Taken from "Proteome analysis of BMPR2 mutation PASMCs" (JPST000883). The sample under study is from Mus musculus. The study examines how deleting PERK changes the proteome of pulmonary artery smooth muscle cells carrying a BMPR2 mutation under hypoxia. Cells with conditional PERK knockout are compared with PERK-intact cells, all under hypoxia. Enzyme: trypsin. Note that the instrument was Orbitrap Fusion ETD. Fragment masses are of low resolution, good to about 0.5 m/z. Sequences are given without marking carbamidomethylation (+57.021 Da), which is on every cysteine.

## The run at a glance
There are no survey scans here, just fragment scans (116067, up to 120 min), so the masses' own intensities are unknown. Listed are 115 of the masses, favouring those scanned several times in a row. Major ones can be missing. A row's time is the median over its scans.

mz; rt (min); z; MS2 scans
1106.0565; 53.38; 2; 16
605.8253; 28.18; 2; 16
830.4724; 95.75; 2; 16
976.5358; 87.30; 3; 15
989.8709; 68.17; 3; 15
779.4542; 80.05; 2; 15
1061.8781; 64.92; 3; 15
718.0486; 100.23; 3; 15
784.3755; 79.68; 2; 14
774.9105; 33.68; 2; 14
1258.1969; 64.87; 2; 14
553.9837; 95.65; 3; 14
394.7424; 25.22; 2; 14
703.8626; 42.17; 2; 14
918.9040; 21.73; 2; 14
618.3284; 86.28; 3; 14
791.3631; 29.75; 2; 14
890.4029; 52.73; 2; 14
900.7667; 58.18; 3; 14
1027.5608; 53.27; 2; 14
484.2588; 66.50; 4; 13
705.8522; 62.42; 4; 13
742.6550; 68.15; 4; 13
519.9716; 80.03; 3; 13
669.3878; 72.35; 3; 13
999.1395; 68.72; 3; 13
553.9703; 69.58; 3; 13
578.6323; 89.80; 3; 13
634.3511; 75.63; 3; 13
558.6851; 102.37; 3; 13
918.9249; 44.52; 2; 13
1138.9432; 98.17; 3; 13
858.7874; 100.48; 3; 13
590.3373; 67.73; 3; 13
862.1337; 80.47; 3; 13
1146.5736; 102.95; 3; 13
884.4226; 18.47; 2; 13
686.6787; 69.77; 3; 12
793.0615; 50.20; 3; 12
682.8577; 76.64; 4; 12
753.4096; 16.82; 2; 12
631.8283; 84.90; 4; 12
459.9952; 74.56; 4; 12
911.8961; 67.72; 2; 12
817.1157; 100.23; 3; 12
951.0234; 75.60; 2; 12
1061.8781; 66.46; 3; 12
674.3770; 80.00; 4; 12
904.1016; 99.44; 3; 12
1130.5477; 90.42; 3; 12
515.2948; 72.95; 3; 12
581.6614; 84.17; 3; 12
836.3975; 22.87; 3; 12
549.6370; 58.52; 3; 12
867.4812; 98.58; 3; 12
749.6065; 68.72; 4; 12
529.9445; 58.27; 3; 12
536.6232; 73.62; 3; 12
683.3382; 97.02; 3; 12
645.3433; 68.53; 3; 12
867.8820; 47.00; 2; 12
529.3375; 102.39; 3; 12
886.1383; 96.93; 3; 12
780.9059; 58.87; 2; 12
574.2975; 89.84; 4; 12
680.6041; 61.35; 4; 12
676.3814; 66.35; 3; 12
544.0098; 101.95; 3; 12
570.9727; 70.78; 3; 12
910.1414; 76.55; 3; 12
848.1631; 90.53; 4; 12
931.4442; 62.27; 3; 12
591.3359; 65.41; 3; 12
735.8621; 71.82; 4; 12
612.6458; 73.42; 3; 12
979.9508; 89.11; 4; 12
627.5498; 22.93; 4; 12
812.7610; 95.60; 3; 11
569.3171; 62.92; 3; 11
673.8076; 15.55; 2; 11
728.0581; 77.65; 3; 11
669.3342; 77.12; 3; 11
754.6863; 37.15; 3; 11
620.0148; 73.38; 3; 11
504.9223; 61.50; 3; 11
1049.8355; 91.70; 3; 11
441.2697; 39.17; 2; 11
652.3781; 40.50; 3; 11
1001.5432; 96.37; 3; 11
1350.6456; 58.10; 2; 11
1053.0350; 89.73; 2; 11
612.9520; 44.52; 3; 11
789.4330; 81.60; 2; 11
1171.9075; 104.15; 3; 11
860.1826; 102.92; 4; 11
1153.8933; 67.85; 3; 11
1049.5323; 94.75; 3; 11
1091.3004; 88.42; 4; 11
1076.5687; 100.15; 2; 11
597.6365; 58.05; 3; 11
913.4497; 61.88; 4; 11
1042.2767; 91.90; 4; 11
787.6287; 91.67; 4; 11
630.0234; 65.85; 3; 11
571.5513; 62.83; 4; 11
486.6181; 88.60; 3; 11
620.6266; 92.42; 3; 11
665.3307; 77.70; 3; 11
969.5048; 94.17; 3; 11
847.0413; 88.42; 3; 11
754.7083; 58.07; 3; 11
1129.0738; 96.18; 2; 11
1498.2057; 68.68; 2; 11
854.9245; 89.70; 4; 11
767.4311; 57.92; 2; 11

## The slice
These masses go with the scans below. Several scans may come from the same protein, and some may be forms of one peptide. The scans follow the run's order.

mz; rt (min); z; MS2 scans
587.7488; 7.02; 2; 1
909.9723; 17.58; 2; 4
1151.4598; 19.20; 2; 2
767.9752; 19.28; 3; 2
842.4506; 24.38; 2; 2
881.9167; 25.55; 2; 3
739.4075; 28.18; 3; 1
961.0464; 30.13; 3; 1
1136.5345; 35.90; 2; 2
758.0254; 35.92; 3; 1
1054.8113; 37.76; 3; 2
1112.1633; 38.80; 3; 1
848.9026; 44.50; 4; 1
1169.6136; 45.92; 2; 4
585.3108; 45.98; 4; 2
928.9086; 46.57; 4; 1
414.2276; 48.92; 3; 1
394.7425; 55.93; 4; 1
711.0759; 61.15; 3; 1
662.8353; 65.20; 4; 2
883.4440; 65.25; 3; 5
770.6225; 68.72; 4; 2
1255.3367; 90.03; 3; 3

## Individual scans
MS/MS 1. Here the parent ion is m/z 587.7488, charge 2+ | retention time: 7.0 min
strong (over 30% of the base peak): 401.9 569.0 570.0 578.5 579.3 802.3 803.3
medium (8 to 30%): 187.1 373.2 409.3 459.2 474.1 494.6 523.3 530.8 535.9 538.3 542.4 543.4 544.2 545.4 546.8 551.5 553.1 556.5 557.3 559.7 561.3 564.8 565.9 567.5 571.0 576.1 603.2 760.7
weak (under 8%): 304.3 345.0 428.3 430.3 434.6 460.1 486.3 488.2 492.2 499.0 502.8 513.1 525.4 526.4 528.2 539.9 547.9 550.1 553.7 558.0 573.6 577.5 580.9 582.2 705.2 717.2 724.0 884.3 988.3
Identified fragments:
488.2,y6
545.4,y7 +G
705.2,y8 +C
802.3,y9 +P
401.9,y9(2+)
988.3,y11 +GE
187.1,b2 +GE
373.2,b4 +GE
528.2,y7-NH3
578.5,precursor-H2O(2+)
803.3,y9 M+1
Suggested sequence: GEGEPCGGGAAGR
How sure: 70%

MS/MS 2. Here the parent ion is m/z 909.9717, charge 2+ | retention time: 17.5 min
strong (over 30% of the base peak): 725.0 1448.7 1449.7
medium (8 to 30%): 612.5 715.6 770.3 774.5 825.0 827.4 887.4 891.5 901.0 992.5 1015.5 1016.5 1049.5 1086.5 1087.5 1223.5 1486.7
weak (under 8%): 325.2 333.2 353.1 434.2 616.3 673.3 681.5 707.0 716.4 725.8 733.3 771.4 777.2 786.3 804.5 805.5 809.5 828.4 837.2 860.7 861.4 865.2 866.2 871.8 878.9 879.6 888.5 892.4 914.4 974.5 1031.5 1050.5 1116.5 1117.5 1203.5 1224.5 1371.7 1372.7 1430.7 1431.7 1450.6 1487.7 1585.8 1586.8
Identified fragments:
333.2,y3 +VSK
616.3,y6 +PAD
673.3,y7 +G
770.3,y8 +P
827.4,y9 +G
914.4,y10 +S
1015.5,y11 +T
1086.5,y12 +A
1223.5,y13 +H
612.5,y13(2+)
1448.7,y15 +PQ
725.0,y15(2+)
774.5,y16(2+) +V
825.0,y17(2+) +T
733.3,b7
804.5,b8 +A
992.5,b10 +TS
1049.5,b11 +G
1203.5,b13 +PG
1371.7,b15 +PA
1486.7,b16 +D
1585.8,b17 +V
809.5,y9-H2O
1430.7,y15-H2O
353.1,b4-H2O
786.3,b8-H2O
887.4,b9-H2O
974.5,b10-H2O
1031.5,b11-H2O
901.0,precursor-H2O(2+)
771.4,y8 M+1
805.5,b8 M+1
828.4,y9 M+1
1016.5,y11 M+1
1050.5,b11 M+1
1087.5,y12 M+1
1224.5,y13 M+1
1372.7,b15 M+1
1449.7,y15 M+1
1487.7,b16 M+1
1586.8,b17 M+1
Suggested sequence: VATVPQHATSGPGPADVSK
How sure: 99%

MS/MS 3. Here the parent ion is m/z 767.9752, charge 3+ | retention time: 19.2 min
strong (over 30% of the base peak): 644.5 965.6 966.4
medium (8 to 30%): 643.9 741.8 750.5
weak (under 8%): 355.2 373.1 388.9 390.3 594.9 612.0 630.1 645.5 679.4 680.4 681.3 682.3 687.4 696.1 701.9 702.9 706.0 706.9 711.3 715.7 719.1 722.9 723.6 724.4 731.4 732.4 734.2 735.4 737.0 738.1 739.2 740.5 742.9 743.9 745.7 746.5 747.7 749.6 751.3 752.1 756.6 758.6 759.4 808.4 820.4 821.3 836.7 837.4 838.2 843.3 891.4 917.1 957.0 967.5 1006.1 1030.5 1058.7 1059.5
Identified fragments:
820.4,y7
917.1,y19(2+)
965.6,y20(2+) +P
373.1,b4
741.8,b17(2+)
355.2,b4-H2O
821.3,y7 M+1
Suggested sequence: GEGEPCGGGAAGGGHCAPGMECVK
How sure: 99%

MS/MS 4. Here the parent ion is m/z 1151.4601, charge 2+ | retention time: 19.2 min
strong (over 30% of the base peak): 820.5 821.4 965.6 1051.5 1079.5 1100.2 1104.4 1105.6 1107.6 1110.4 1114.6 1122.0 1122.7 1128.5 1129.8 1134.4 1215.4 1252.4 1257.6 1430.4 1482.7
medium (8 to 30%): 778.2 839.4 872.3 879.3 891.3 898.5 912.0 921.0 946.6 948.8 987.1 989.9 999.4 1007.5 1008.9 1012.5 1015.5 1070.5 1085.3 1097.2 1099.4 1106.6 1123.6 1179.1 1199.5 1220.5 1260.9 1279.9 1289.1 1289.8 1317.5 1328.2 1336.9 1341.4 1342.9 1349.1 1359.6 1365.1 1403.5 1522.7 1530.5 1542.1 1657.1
Identified fragments:
820.5,y7
891.3,y8 +A
1051.5,y9 +C
1359.6,y13
965.6,y20(2+)
872.3,b10
1114.6,b14
1482.7,b17 +HCA
821.4,y7 M+1
Suggested sequence: GEGEPCGGGAAGGGHCAPGMECVK
How sure: 90%

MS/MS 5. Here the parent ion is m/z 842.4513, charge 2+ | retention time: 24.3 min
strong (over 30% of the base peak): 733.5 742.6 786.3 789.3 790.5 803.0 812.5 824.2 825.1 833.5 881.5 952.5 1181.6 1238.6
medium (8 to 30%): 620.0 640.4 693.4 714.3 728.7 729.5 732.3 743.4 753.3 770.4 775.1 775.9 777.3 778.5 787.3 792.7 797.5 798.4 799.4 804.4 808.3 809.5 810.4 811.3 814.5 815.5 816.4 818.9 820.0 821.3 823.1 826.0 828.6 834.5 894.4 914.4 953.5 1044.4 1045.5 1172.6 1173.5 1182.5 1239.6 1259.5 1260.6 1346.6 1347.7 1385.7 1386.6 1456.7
Identified fragments:
786.3,y9
914.4,y10 +Q
1181.6,y13 +PGL
1238.6,y14 +G
620.0,y14(2+)
1385.7,y15 +F
693.4,y15(2+)
1456.7,y16 +A
770.4,b8
640.4,b7-NH3
753.3,b8-NH3
833.5,precursor-H2O(2+)
1182.5,y13 M+1
1239.6,y14 M+1
1386.6,y15 M+1
Suggested sequence: VKAFGPGLQGGNAGSPAR
How sure: 90%

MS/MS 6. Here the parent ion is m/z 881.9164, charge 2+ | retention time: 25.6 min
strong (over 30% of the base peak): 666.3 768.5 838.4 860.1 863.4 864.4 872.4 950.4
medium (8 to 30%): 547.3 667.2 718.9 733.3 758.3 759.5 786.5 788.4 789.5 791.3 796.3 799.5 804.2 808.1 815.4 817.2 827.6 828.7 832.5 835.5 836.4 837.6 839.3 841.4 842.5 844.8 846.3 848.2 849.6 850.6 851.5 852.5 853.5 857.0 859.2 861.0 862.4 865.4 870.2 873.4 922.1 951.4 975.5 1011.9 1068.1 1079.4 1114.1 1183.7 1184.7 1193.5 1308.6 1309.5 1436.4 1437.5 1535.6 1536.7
Identified fragments:
547.3,y5
733.3,y7 +SV
950.4,y9 +GC
1079.4,y10 +E
1193.5,y11 +N
1308.6,y12 +D
1436.4,y13 +Q
718.9,y13(2+)
1535.6,y14 +V
768.5,y14(2+)
832.5,y15(2+) +Q
870.2,b8
666.3,b6-H2O
796.3,b7-NH3
872.4,precursor-H2O(2+)
951.4,y9 M+1
1309.5,y12 M+1
1437.5,y13 M+1
1536.7,y14 M+1
Suggested sequence: VQVQDNEGCSVEATVK
How sure: 99%

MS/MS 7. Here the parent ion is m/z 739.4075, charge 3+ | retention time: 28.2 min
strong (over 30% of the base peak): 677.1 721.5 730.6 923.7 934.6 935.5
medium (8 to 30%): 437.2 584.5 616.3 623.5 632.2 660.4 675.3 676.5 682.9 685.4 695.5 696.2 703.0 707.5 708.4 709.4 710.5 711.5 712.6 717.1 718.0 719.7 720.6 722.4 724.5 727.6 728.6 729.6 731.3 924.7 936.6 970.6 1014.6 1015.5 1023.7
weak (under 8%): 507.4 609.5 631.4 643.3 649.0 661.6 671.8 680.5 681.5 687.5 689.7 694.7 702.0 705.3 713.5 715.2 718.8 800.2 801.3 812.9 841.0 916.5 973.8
Relative to scan 2, the neutral mass is about 397.27 Da heavier. Shifted by that mass, divided by the ion's charge: scan 2's y3 to 730.6 (y7 here), y15(2+) to 923.7 (y19(2+) here), y17(2+) to 1023.7 (y21(2+) here).
Identified fragments:
631.4,y6
730.6,y7 +V
916.5,y9 +AD
507.4,y10(2+) +P
584.5,y12(2+) +PG
923.7,y19(2+)
1023.7,y21(2+) +TV
682.9,y21(3+)
Suggested sequence: VATVPQHATSGPGPADVSKVVAK
How sure: 70%

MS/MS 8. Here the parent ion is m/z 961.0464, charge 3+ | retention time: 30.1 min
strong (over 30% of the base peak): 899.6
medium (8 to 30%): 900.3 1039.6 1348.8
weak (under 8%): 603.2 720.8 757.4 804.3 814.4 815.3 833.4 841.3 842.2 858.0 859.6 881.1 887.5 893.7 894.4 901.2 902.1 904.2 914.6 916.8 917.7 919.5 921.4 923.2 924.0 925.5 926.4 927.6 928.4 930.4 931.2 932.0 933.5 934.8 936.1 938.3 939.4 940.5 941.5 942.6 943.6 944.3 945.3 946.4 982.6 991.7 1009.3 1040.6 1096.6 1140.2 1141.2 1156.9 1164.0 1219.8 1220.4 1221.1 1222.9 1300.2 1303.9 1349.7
Identified fragments:
945.3,y8
1039.6,y17(2+)
1096.6,y18(2+) +N
1140.2,y19(2+) +S
1300.2,y21(2+) +CC
1348.8,y22(2+) +P
899.6,y22(3+)
804.3,b7
946.4,y8 M+1
Suggested sequence: ANPCCSNPCQNRGECMSTGFDQYK
How sure: 99%

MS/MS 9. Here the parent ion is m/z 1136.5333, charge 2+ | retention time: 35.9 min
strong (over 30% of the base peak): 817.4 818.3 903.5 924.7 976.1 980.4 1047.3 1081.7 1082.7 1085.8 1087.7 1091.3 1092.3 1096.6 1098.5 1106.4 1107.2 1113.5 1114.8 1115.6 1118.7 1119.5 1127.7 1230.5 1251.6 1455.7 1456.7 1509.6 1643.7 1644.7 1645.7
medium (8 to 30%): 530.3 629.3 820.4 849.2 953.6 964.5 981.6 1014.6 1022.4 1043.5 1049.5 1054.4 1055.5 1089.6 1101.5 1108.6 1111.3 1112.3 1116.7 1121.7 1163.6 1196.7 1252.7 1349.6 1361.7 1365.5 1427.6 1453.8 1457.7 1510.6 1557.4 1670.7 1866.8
Identified fragments:
817.4,y7
980.4,y8 +Y
1251.6,y11 +GIT
1365.5,y12 +N
1509.6,y14 +GS
820.4,b7
1455.7,b13
1049.5,b19(2+)
1427.6,a13
1127.7,precursor-H2O(2+)
818.3,y7 M+1
981.6,y8 M+1
1252.7,y11 M+1
1456.7,b13 M+1
1510.6,y14 M+1
Suggested sequence: SRYPVCGSNGITYPSGCQLR
How sure: 99%

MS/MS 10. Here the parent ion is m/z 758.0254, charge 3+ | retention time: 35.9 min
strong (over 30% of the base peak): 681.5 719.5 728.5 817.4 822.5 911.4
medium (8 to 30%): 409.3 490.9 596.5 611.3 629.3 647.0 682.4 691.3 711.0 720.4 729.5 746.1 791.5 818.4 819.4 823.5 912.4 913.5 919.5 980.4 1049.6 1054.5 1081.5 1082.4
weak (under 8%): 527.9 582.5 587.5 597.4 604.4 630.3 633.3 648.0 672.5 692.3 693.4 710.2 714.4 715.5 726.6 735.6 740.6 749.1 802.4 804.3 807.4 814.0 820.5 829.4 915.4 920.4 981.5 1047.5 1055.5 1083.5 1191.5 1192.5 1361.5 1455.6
The same neutral mass as scan 9, in a different charge state and at about the same time. The peaks in common include scan 9's b13, b19(2+), y7 and y8.
Identified fragments:
633.3,y5
817.4,y7 +PS
409.3,y7(2+)
980.4,y8 +Y
490.9,y8(2+)
1081.5,y9 +T
1191.5,b11
596.5,b11(2+)
647.0,b12(2+) +T
1455.6,b13 +Y
728.5,b13(2+)
1049.6,b19(2+)
802.4,b7-H2O
719.5,b13-H2O(2+)
818.4,y7 M+1
981.5,y8 M+1
1082.4,y9 M+1
1192.5,b11 M+1
Suggested sequence: SRYPVCGSNGITYPSGCQLR
How sure: 90%

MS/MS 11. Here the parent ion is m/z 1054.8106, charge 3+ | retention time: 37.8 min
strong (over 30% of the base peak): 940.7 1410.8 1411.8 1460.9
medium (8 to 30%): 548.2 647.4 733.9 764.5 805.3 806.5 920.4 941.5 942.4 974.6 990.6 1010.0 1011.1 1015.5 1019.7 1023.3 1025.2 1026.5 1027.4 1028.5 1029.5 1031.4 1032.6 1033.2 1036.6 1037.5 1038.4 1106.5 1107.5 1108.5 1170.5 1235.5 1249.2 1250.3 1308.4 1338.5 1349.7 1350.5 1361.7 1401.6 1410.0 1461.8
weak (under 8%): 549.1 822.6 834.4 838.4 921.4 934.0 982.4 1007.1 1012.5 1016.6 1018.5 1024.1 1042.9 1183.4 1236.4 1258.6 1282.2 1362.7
Identified fragments:
548.2,y4
647.4,y5 +V
805.3,y7 +SA
920.4,y8 +D
1106.5,y10 +GE
1235.5,y11 +E
1361.7,y25(2+)
1410.0,y26(2+) +P
940.7,y26(3+)
1460.9,y27(2+) +T
1028.5,b19(2+)
1031.4,y9-H2O
733.9,b14-H2O(2+)
1019.7,b19-H2O(2+)
921.4,y8 M+1
1032.6,y9-H2O M+1
1107.5,y10 M+1
1236.4,y11 M+1
Suggested sequence: QLTPPEGSSKSEQDQAENEGEDSAVLMER via the M+1 peak
How sure: 35%
Other contenders: QLTPPEGSSKSEQDQAEN[Deamidated]EGEDSAVLMER 20%; QLTPPEGSSKSEQDQ[Deamidated]AENEGEDSAVLMER 10%; QLTPPEGSSKSEQ[Deamidated]DQAENEGEDSAVLMER 10%

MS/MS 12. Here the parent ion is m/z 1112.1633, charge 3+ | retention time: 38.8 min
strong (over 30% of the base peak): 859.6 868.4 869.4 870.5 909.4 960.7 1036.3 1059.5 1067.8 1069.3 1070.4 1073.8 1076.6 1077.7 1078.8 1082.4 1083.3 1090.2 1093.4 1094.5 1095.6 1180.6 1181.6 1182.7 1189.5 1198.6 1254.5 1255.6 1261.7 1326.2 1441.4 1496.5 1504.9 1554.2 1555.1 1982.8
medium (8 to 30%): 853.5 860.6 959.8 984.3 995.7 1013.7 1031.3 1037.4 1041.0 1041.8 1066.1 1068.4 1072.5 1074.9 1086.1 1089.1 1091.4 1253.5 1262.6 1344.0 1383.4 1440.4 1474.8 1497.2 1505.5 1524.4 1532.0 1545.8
Identified fragments:
868.4,y7
1031.3,y8 +Y
1189.5,y10 +GT
909.4,y16(2+)
959.8,y17(2+) +T
995.7,y18(2+) +A
1261.7,y23(2+)
1326.2,y24(2+) +E
1383.4,y25(2+) +N
1440.4,y26(2+) +D
1504.9,y27(2+) +Q
1554.2,y28(2+) +V
1073.8,b20(2+)
1532.0,b28(2+)
Suggested sequence: VQVQDNEGCSVEATVKDN[Deamidated]GNGTYSCSYVPR
How sure: 55%
Other contenders: VQVQDNEGCSVEATVKDNGN[Deamidated]GTYSCSYVPR 40%

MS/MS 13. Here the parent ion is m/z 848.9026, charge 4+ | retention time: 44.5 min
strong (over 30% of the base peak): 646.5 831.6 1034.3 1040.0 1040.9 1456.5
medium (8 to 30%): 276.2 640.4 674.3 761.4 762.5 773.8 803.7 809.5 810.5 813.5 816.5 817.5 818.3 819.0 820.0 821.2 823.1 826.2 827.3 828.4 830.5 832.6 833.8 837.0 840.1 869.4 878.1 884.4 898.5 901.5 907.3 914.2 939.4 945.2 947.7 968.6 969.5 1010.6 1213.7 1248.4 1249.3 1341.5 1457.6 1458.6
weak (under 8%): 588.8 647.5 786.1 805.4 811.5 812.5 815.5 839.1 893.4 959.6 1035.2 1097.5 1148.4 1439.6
Identified fragments:
276.2,y2 +TR
674.3,y6
761.4,y7 +S
969.5,y9 +AH
646.5,y18(3+)
1097.5,b8
1341.5,b10 +ED
1456.5,b11 +D
884.4,b14(2+) +PGR
907.3,b23(3+)
1040.0,b27(3+)
1439.6,b11-NH3
898.5,y8 or b6
1248.4,y23(2+) or b21(2+)
762.5,y7 M+1
1457.6,b11 M+1
Suggested sequence: QRWTYYQAEDDPGREQTGLEAHSLGLDTR
How sure: 90%

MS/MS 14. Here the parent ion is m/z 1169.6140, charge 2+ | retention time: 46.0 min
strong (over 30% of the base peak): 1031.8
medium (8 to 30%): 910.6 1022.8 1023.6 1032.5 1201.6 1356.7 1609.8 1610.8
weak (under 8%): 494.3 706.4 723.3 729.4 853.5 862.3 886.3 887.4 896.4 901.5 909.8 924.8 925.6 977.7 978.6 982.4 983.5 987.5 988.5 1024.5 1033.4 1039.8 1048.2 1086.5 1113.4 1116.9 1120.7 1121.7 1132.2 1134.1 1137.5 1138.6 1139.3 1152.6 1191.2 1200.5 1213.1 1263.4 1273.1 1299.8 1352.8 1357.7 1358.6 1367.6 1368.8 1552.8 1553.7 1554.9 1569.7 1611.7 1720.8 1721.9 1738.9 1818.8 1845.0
Identified fragments:
494.3,y4
723.3,y7 +GGD
886.3,y8 +Y
987.5,y9 +T
1086.5,y10 +V
1200.5,y11 +N
1356.7,y13 +GV
1552.8,y15 +PV
1609.8,y16 +G
1031.8,y20(2+)
729.4,b6
1138.6,b11
706.4,y7-NH3
1720.8,y17-NH3
1022.8,y20-H2O(2+)
1121.7,b11-NH3
887.4,y8 M+1
988.5,y9 M+1
1357.7,y13 M+1
1553.7,y15 M+1
1610.8,y16 M+1
1721.9,y17-NH3 M+1
Suggested sequence: YIPVQQGPVGVNVTYGGDHIPK
How sure: 99%

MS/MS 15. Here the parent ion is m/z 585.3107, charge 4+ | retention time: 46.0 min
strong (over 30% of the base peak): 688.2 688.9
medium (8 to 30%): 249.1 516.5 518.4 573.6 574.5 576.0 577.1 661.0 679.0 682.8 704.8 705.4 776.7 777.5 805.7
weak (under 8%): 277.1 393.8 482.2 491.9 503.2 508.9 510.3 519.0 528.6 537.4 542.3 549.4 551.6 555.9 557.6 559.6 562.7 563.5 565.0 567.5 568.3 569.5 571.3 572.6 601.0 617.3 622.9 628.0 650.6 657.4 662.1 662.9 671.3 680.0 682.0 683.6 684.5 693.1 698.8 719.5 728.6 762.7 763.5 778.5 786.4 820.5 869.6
Identified fragments:
679.0,y13(2+)
776.7,y15(2+) +PV
518.4,y15(3+)
805.7,y16(2+) +G
688.2,y20(3+)
277.1,b2 +YI
786.4,b7
705.4,y7-H2O
249.1,a2
Suggested sequence: YIPVQQGPVGVNVTYGGDHIPK
How sure: 90%

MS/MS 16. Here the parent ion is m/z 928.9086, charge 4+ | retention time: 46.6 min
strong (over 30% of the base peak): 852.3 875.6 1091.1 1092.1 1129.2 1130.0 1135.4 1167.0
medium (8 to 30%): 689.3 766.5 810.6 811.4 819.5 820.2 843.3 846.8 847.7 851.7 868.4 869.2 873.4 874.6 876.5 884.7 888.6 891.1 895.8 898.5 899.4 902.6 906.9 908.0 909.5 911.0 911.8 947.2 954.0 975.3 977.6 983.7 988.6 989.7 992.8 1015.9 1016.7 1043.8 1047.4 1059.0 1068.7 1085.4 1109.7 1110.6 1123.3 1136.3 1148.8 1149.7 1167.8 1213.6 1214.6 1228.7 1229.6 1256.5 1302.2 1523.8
Identified fragments:
689.3,y5
873.4,y7 +AI
810.6,y13(2+)
874.6,y14(2+) +Q
1068.7,y17(2+) +CEV
1148.8,y18(2+) +C
1302.2,y20(2+) +FC
1091.1,y26(3+)
1129.2,y27(3+) +N
1167.0,y28(3+) +I
1109.7,b10
988.6,y16(2+) or y8
1228.7,y19(2+) or a11
1256.5,b11 or y10-NH3
Suggested sequence: TLINPKPCGQFCCCEVQGCEREDAISYYTR via the M+1 peak
How sure: 60%
Other contenders: TLINPKPCGQ[Deamidated]FCCCEVQGCEREDAISYYTR 10%; TLIN[Deamidated]PKPCGQFCCCEVQGCEREDAISYYTR 10%; TLINPKPCGQFCCCEVQ[Deamidated]GCEREDAISYYTR 5%

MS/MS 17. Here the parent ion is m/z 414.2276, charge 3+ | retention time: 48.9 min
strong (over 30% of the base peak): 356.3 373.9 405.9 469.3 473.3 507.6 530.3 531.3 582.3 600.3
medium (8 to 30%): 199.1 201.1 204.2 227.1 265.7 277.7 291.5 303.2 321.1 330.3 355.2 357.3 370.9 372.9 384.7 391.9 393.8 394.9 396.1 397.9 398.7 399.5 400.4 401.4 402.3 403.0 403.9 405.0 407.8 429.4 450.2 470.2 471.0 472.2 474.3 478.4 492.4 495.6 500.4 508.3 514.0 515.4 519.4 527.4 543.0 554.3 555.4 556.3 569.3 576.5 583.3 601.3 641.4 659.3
Identified fragments:
204.2,y2 +GK
303.2,y3 +V
473.3,y5 +GI
530.3,y6 +G
265.7,y6(2+)
659.3,y7 +E
330.3,y7(2+)
492.4,y11(2+)
469.3,b5
582.3,b6 +L
356.3,b7(2+) +E
384.7,b8(2+) +G
519.4,b11(2+) +GIV
531.3,y6 M+1
Suggested sequence: AWGPGLEGGIVGK
How sure: 99%

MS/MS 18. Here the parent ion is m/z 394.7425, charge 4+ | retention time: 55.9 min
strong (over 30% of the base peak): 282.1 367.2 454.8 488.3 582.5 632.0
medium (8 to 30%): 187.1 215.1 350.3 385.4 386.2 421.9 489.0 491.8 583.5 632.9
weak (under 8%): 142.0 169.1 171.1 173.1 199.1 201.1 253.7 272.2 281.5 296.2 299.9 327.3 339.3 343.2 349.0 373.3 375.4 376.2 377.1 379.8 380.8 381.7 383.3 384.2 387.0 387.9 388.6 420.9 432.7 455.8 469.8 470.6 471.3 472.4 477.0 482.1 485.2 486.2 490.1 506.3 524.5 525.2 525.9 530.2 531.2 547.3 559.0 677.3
Identified fragments:
350.3,y9(3+)
582.5,y10(2+) +D
632.0,y11(2+) +V
421.9,y11(3+)
454.8,y12(3+) +V
488.3,y13(3+) +T
215.1,b2 +IT
187.1,a2
385.4,a4
Suggested sequence: ITVVDALHEIPLKK
How sure: 99%

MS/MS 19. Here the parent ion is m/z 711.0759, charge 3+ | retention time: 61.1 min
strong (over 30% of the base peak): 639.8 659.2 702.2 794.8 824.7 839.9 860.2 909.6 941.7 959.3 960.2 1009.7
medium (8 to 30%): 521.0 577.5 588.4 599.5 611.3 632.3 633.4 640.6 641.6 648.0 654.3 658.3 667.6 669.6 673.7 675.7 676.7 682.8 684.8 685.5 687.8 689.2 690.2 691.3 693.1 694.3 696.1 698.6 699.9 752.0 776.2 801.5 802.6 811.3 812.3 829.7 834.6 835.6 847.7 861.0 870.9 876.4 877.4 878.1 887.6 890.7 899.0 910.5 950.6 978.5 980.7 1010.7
Relative to scan 18, the neutral mass is about 555.26 Da heavier. Moved by the same mass, divided by the ion's charge: scan 18's y10(2+) to 860.2 (y16(2+) here), y11(2+) to 909.6 (y17(2+) here), y12(3+) to 639.8 (y18(3+) here).
Identified fragments:
702.2,y7
521.0,y10(2+) +PLK
577.5,y11(2+) +I
802.6,y15(2+)
860.2,y16(2+) +D
909.6,y17(2+) +V
959.3,y18(2+) +V
639.8,y18(3+)
1009.7,y19(2+) +T
978.5,b9
Suggested sequence: ITVVDALHEIPLKKGEGAQL
How sure: 99%

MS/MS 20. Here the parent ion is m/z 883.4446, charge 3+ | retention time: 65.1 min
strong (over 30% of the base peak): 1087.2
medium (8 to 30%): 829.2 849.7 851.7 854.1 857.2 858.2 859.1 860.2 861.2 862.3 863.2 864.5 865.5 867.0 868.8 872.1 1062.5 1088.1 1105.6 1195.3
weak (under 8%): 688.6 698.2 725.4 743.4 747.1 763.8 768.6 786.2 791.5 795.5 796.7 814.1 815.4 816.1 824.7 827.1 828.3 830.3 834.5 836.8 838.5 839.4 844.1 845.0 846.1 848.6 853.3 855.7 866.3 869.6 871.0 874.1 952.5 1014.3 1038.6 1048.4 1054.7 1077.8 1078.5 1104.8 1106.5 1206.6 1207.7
Identified fragments:
1105.6,y10
1206.6,y11 +T
1087.2,y19(2+)
865.5,b15(2+)
1195.3,b21(2+)
854.1,y15-H2O(2+)
1106.5,y10 M+1
Suggested sequence: FSLKPYTSFEELTGEKEMAAELK
How sure: 99%

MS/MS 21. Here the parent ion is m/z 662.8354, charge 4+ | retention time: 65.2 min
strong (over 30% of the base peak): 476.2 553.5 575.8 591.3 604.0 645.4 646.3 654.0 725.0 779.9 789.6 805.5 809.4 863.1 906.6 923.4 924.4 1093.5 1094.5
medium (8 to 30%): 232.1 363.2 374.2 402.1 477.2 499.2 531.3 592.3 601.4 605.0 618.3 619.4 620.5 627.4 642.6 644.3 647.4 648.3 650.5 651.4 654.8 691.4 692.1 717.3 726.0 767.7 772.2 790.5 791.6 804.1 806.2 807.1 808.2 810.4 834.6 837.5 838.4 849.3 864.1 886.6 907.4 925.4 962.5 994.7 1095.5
Identified fragments:
531.3,y5
553.5,y10(2+)
604.0,y11(2+) +T
725.0,y13(2+) +EL
789.6,y14(2+) +E
863.1,y15(2+) +F
575.8,y15(3+)
906.6,y16(2+) +S
805.5,y21(3+)
476.2,b4
837.5,b7 +PYT
644.3,y6-H2O
477.2,b4 M+1
Suggested sequence: FSLKPYTSFEELTGEKEMAAELK
How sure: 99%

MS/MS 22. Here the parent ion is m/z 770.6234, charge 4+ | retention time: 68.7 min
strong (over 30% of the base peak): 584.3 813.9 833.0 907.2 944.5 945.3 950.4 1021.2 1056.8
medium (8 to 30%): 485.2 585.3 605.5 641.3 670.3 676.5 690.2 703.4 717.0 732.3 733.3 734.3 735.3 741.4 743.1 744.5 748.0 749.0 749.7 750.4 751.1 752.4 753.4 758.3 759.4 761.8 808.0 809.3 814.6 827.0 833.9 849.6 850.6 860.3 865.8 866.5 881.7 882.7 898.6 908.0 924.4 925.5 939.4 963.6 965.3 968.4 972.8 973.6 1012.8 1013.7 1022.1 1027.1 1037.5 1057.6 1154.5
Identified fragments:
939.4,y8
849.6,y14(2+)
907.2,y15(2+) +D
963.6,y16(2+) +I
1021.2,y17(2+) +D
1056.8,y18(2+) +A
833.0,y22(3+)
485.2,b5
584.3,b6 +V
641.3,b7 +G
968.4,b10 +PTE
1154.5,b12 +AD
813.9,y21(3+) or b16-H2O(2+)
950.4,y26(3+) or b10-H2O
585.3,b6 M+1
Suggested sequence: CAPGVVGPTEADIDFDIIRNDNDTFTVK
How sure: 99%

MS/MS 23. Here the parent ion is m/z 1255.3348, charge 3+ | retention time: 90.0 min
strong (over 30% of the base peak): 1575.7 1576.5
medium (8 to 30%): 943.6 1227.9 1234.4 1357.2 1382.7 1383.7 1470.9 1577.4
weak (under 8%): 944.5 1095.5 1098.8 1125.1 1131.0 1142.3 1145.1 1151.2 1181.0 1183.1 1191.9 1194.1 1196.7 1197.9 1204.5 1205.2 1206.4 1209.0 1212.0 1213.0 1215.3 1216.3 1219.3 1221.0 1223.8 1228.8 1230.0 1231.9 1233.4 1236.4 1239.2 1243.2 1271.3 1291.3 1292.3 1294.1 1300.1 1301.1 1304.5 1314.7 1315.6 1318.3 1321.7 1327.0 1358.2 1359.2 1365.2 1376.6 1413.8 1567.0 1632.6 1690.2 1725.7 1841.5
Identified fragments: none made
Suggested sequence: none found

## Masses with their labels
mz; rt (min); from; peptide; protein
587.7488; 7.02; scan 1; GEGEPCGGGAAGR (uncertain); Igfbp7, if the peptide is right
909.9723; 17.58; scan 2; VATVPQHATSGPGPADVSK; Flna
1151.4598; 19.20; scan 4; GEGEPCGGGAAGGGHCAPGMECVK; a variant or close relative of Igfbp7
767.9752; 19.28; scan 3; GEGEPCGGGAAGGGHCAPGMECVK; a variant or close relative of Igfbp7
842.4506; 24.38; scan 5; VKAFGPGLQGGNAGSPAR; Flna
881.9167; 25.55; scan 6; VQVQDNEGCSVEATVK; Flna
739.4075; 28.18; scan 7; VATVPQHATSGPGPADVSKVVAK (uncertain); Flna, if the peptide is right
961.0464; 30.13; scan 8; ANPCCSNPCQNRGECMSTGFDQYK; Ptgs2
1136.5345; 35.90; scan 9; SRYPVCGSNGITYPSGCQLR; Igfbp7
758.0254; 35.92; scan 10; SRYPVCGSNGITYPSGCQLR; Igfbp7
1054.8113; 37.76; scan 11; QLTPPEGSSKSEQDQAENEGEDSAVLMER via the M+1 peak (only a guess); Eif3c, if the peptide is right
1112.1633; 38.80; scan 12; VQVQDNEGCSVEATVKDN[Deamidated]GNGTYSCSYVPR (site uncertain); Flna
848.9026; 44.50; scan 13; QRWTYYQAEDDPGREQTGLEAHSLGLDTR; Lss
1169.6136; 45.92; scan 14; YIPVQQGPVGVNVTYGGDHIPK; Flna
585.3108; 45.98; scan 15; YIPVQQGPVGVNVTYGGDHIPK; Flna
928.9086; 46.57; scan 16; TLINPKPCGQFCCCEVQGCEREDAISYYTR via the M+1 peak (modification uncertain); Tmem63a
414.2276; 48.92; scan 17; AWGPGLEGGIVGK; Flna
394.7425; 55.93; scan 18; ITVVDALHEIPLKK; Igfbp7
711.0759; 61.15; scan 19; ITVVDALHEIPLKKGEGAQL; Igfbp7
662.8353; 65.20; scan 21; FSLKPYTSFEELTGEKEMAAELK; Ptgs2
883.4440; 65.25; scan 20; FSLKPYTSFEELTGEKEMAAELK; Ptgs2
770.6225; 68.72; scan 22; CAPGVVGPTEADIDFDIIRNDNDTFTVK; Flna
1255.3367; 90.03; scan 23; unknown; -

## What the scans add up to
- Scans 2, 5, 6, 12, 14, 15, 17 and 22: 7 peptides of Filamin-A (Flna, Q8BTM8). These scans cover residues 581-593, 709-738, 810-837, 937-958, 1070-1087 and 2541-2559 of its 2647 residues. Scan 7 may belong here too.
- Scans 3, 4, 9, 10, 18 and 19: 4 peptides of Insulin-like growth factor-binding protein 7 (Igfbp7, Q61581) or of its close relatives. Scan 1 may belong here too.
- Scans 8, 20 and 21: 2 peptides of Prostaglandin G/H synthase 2 (Ptgs2, Q05769). These scans cover residues 18-41 and 456-478 of its 604 residues.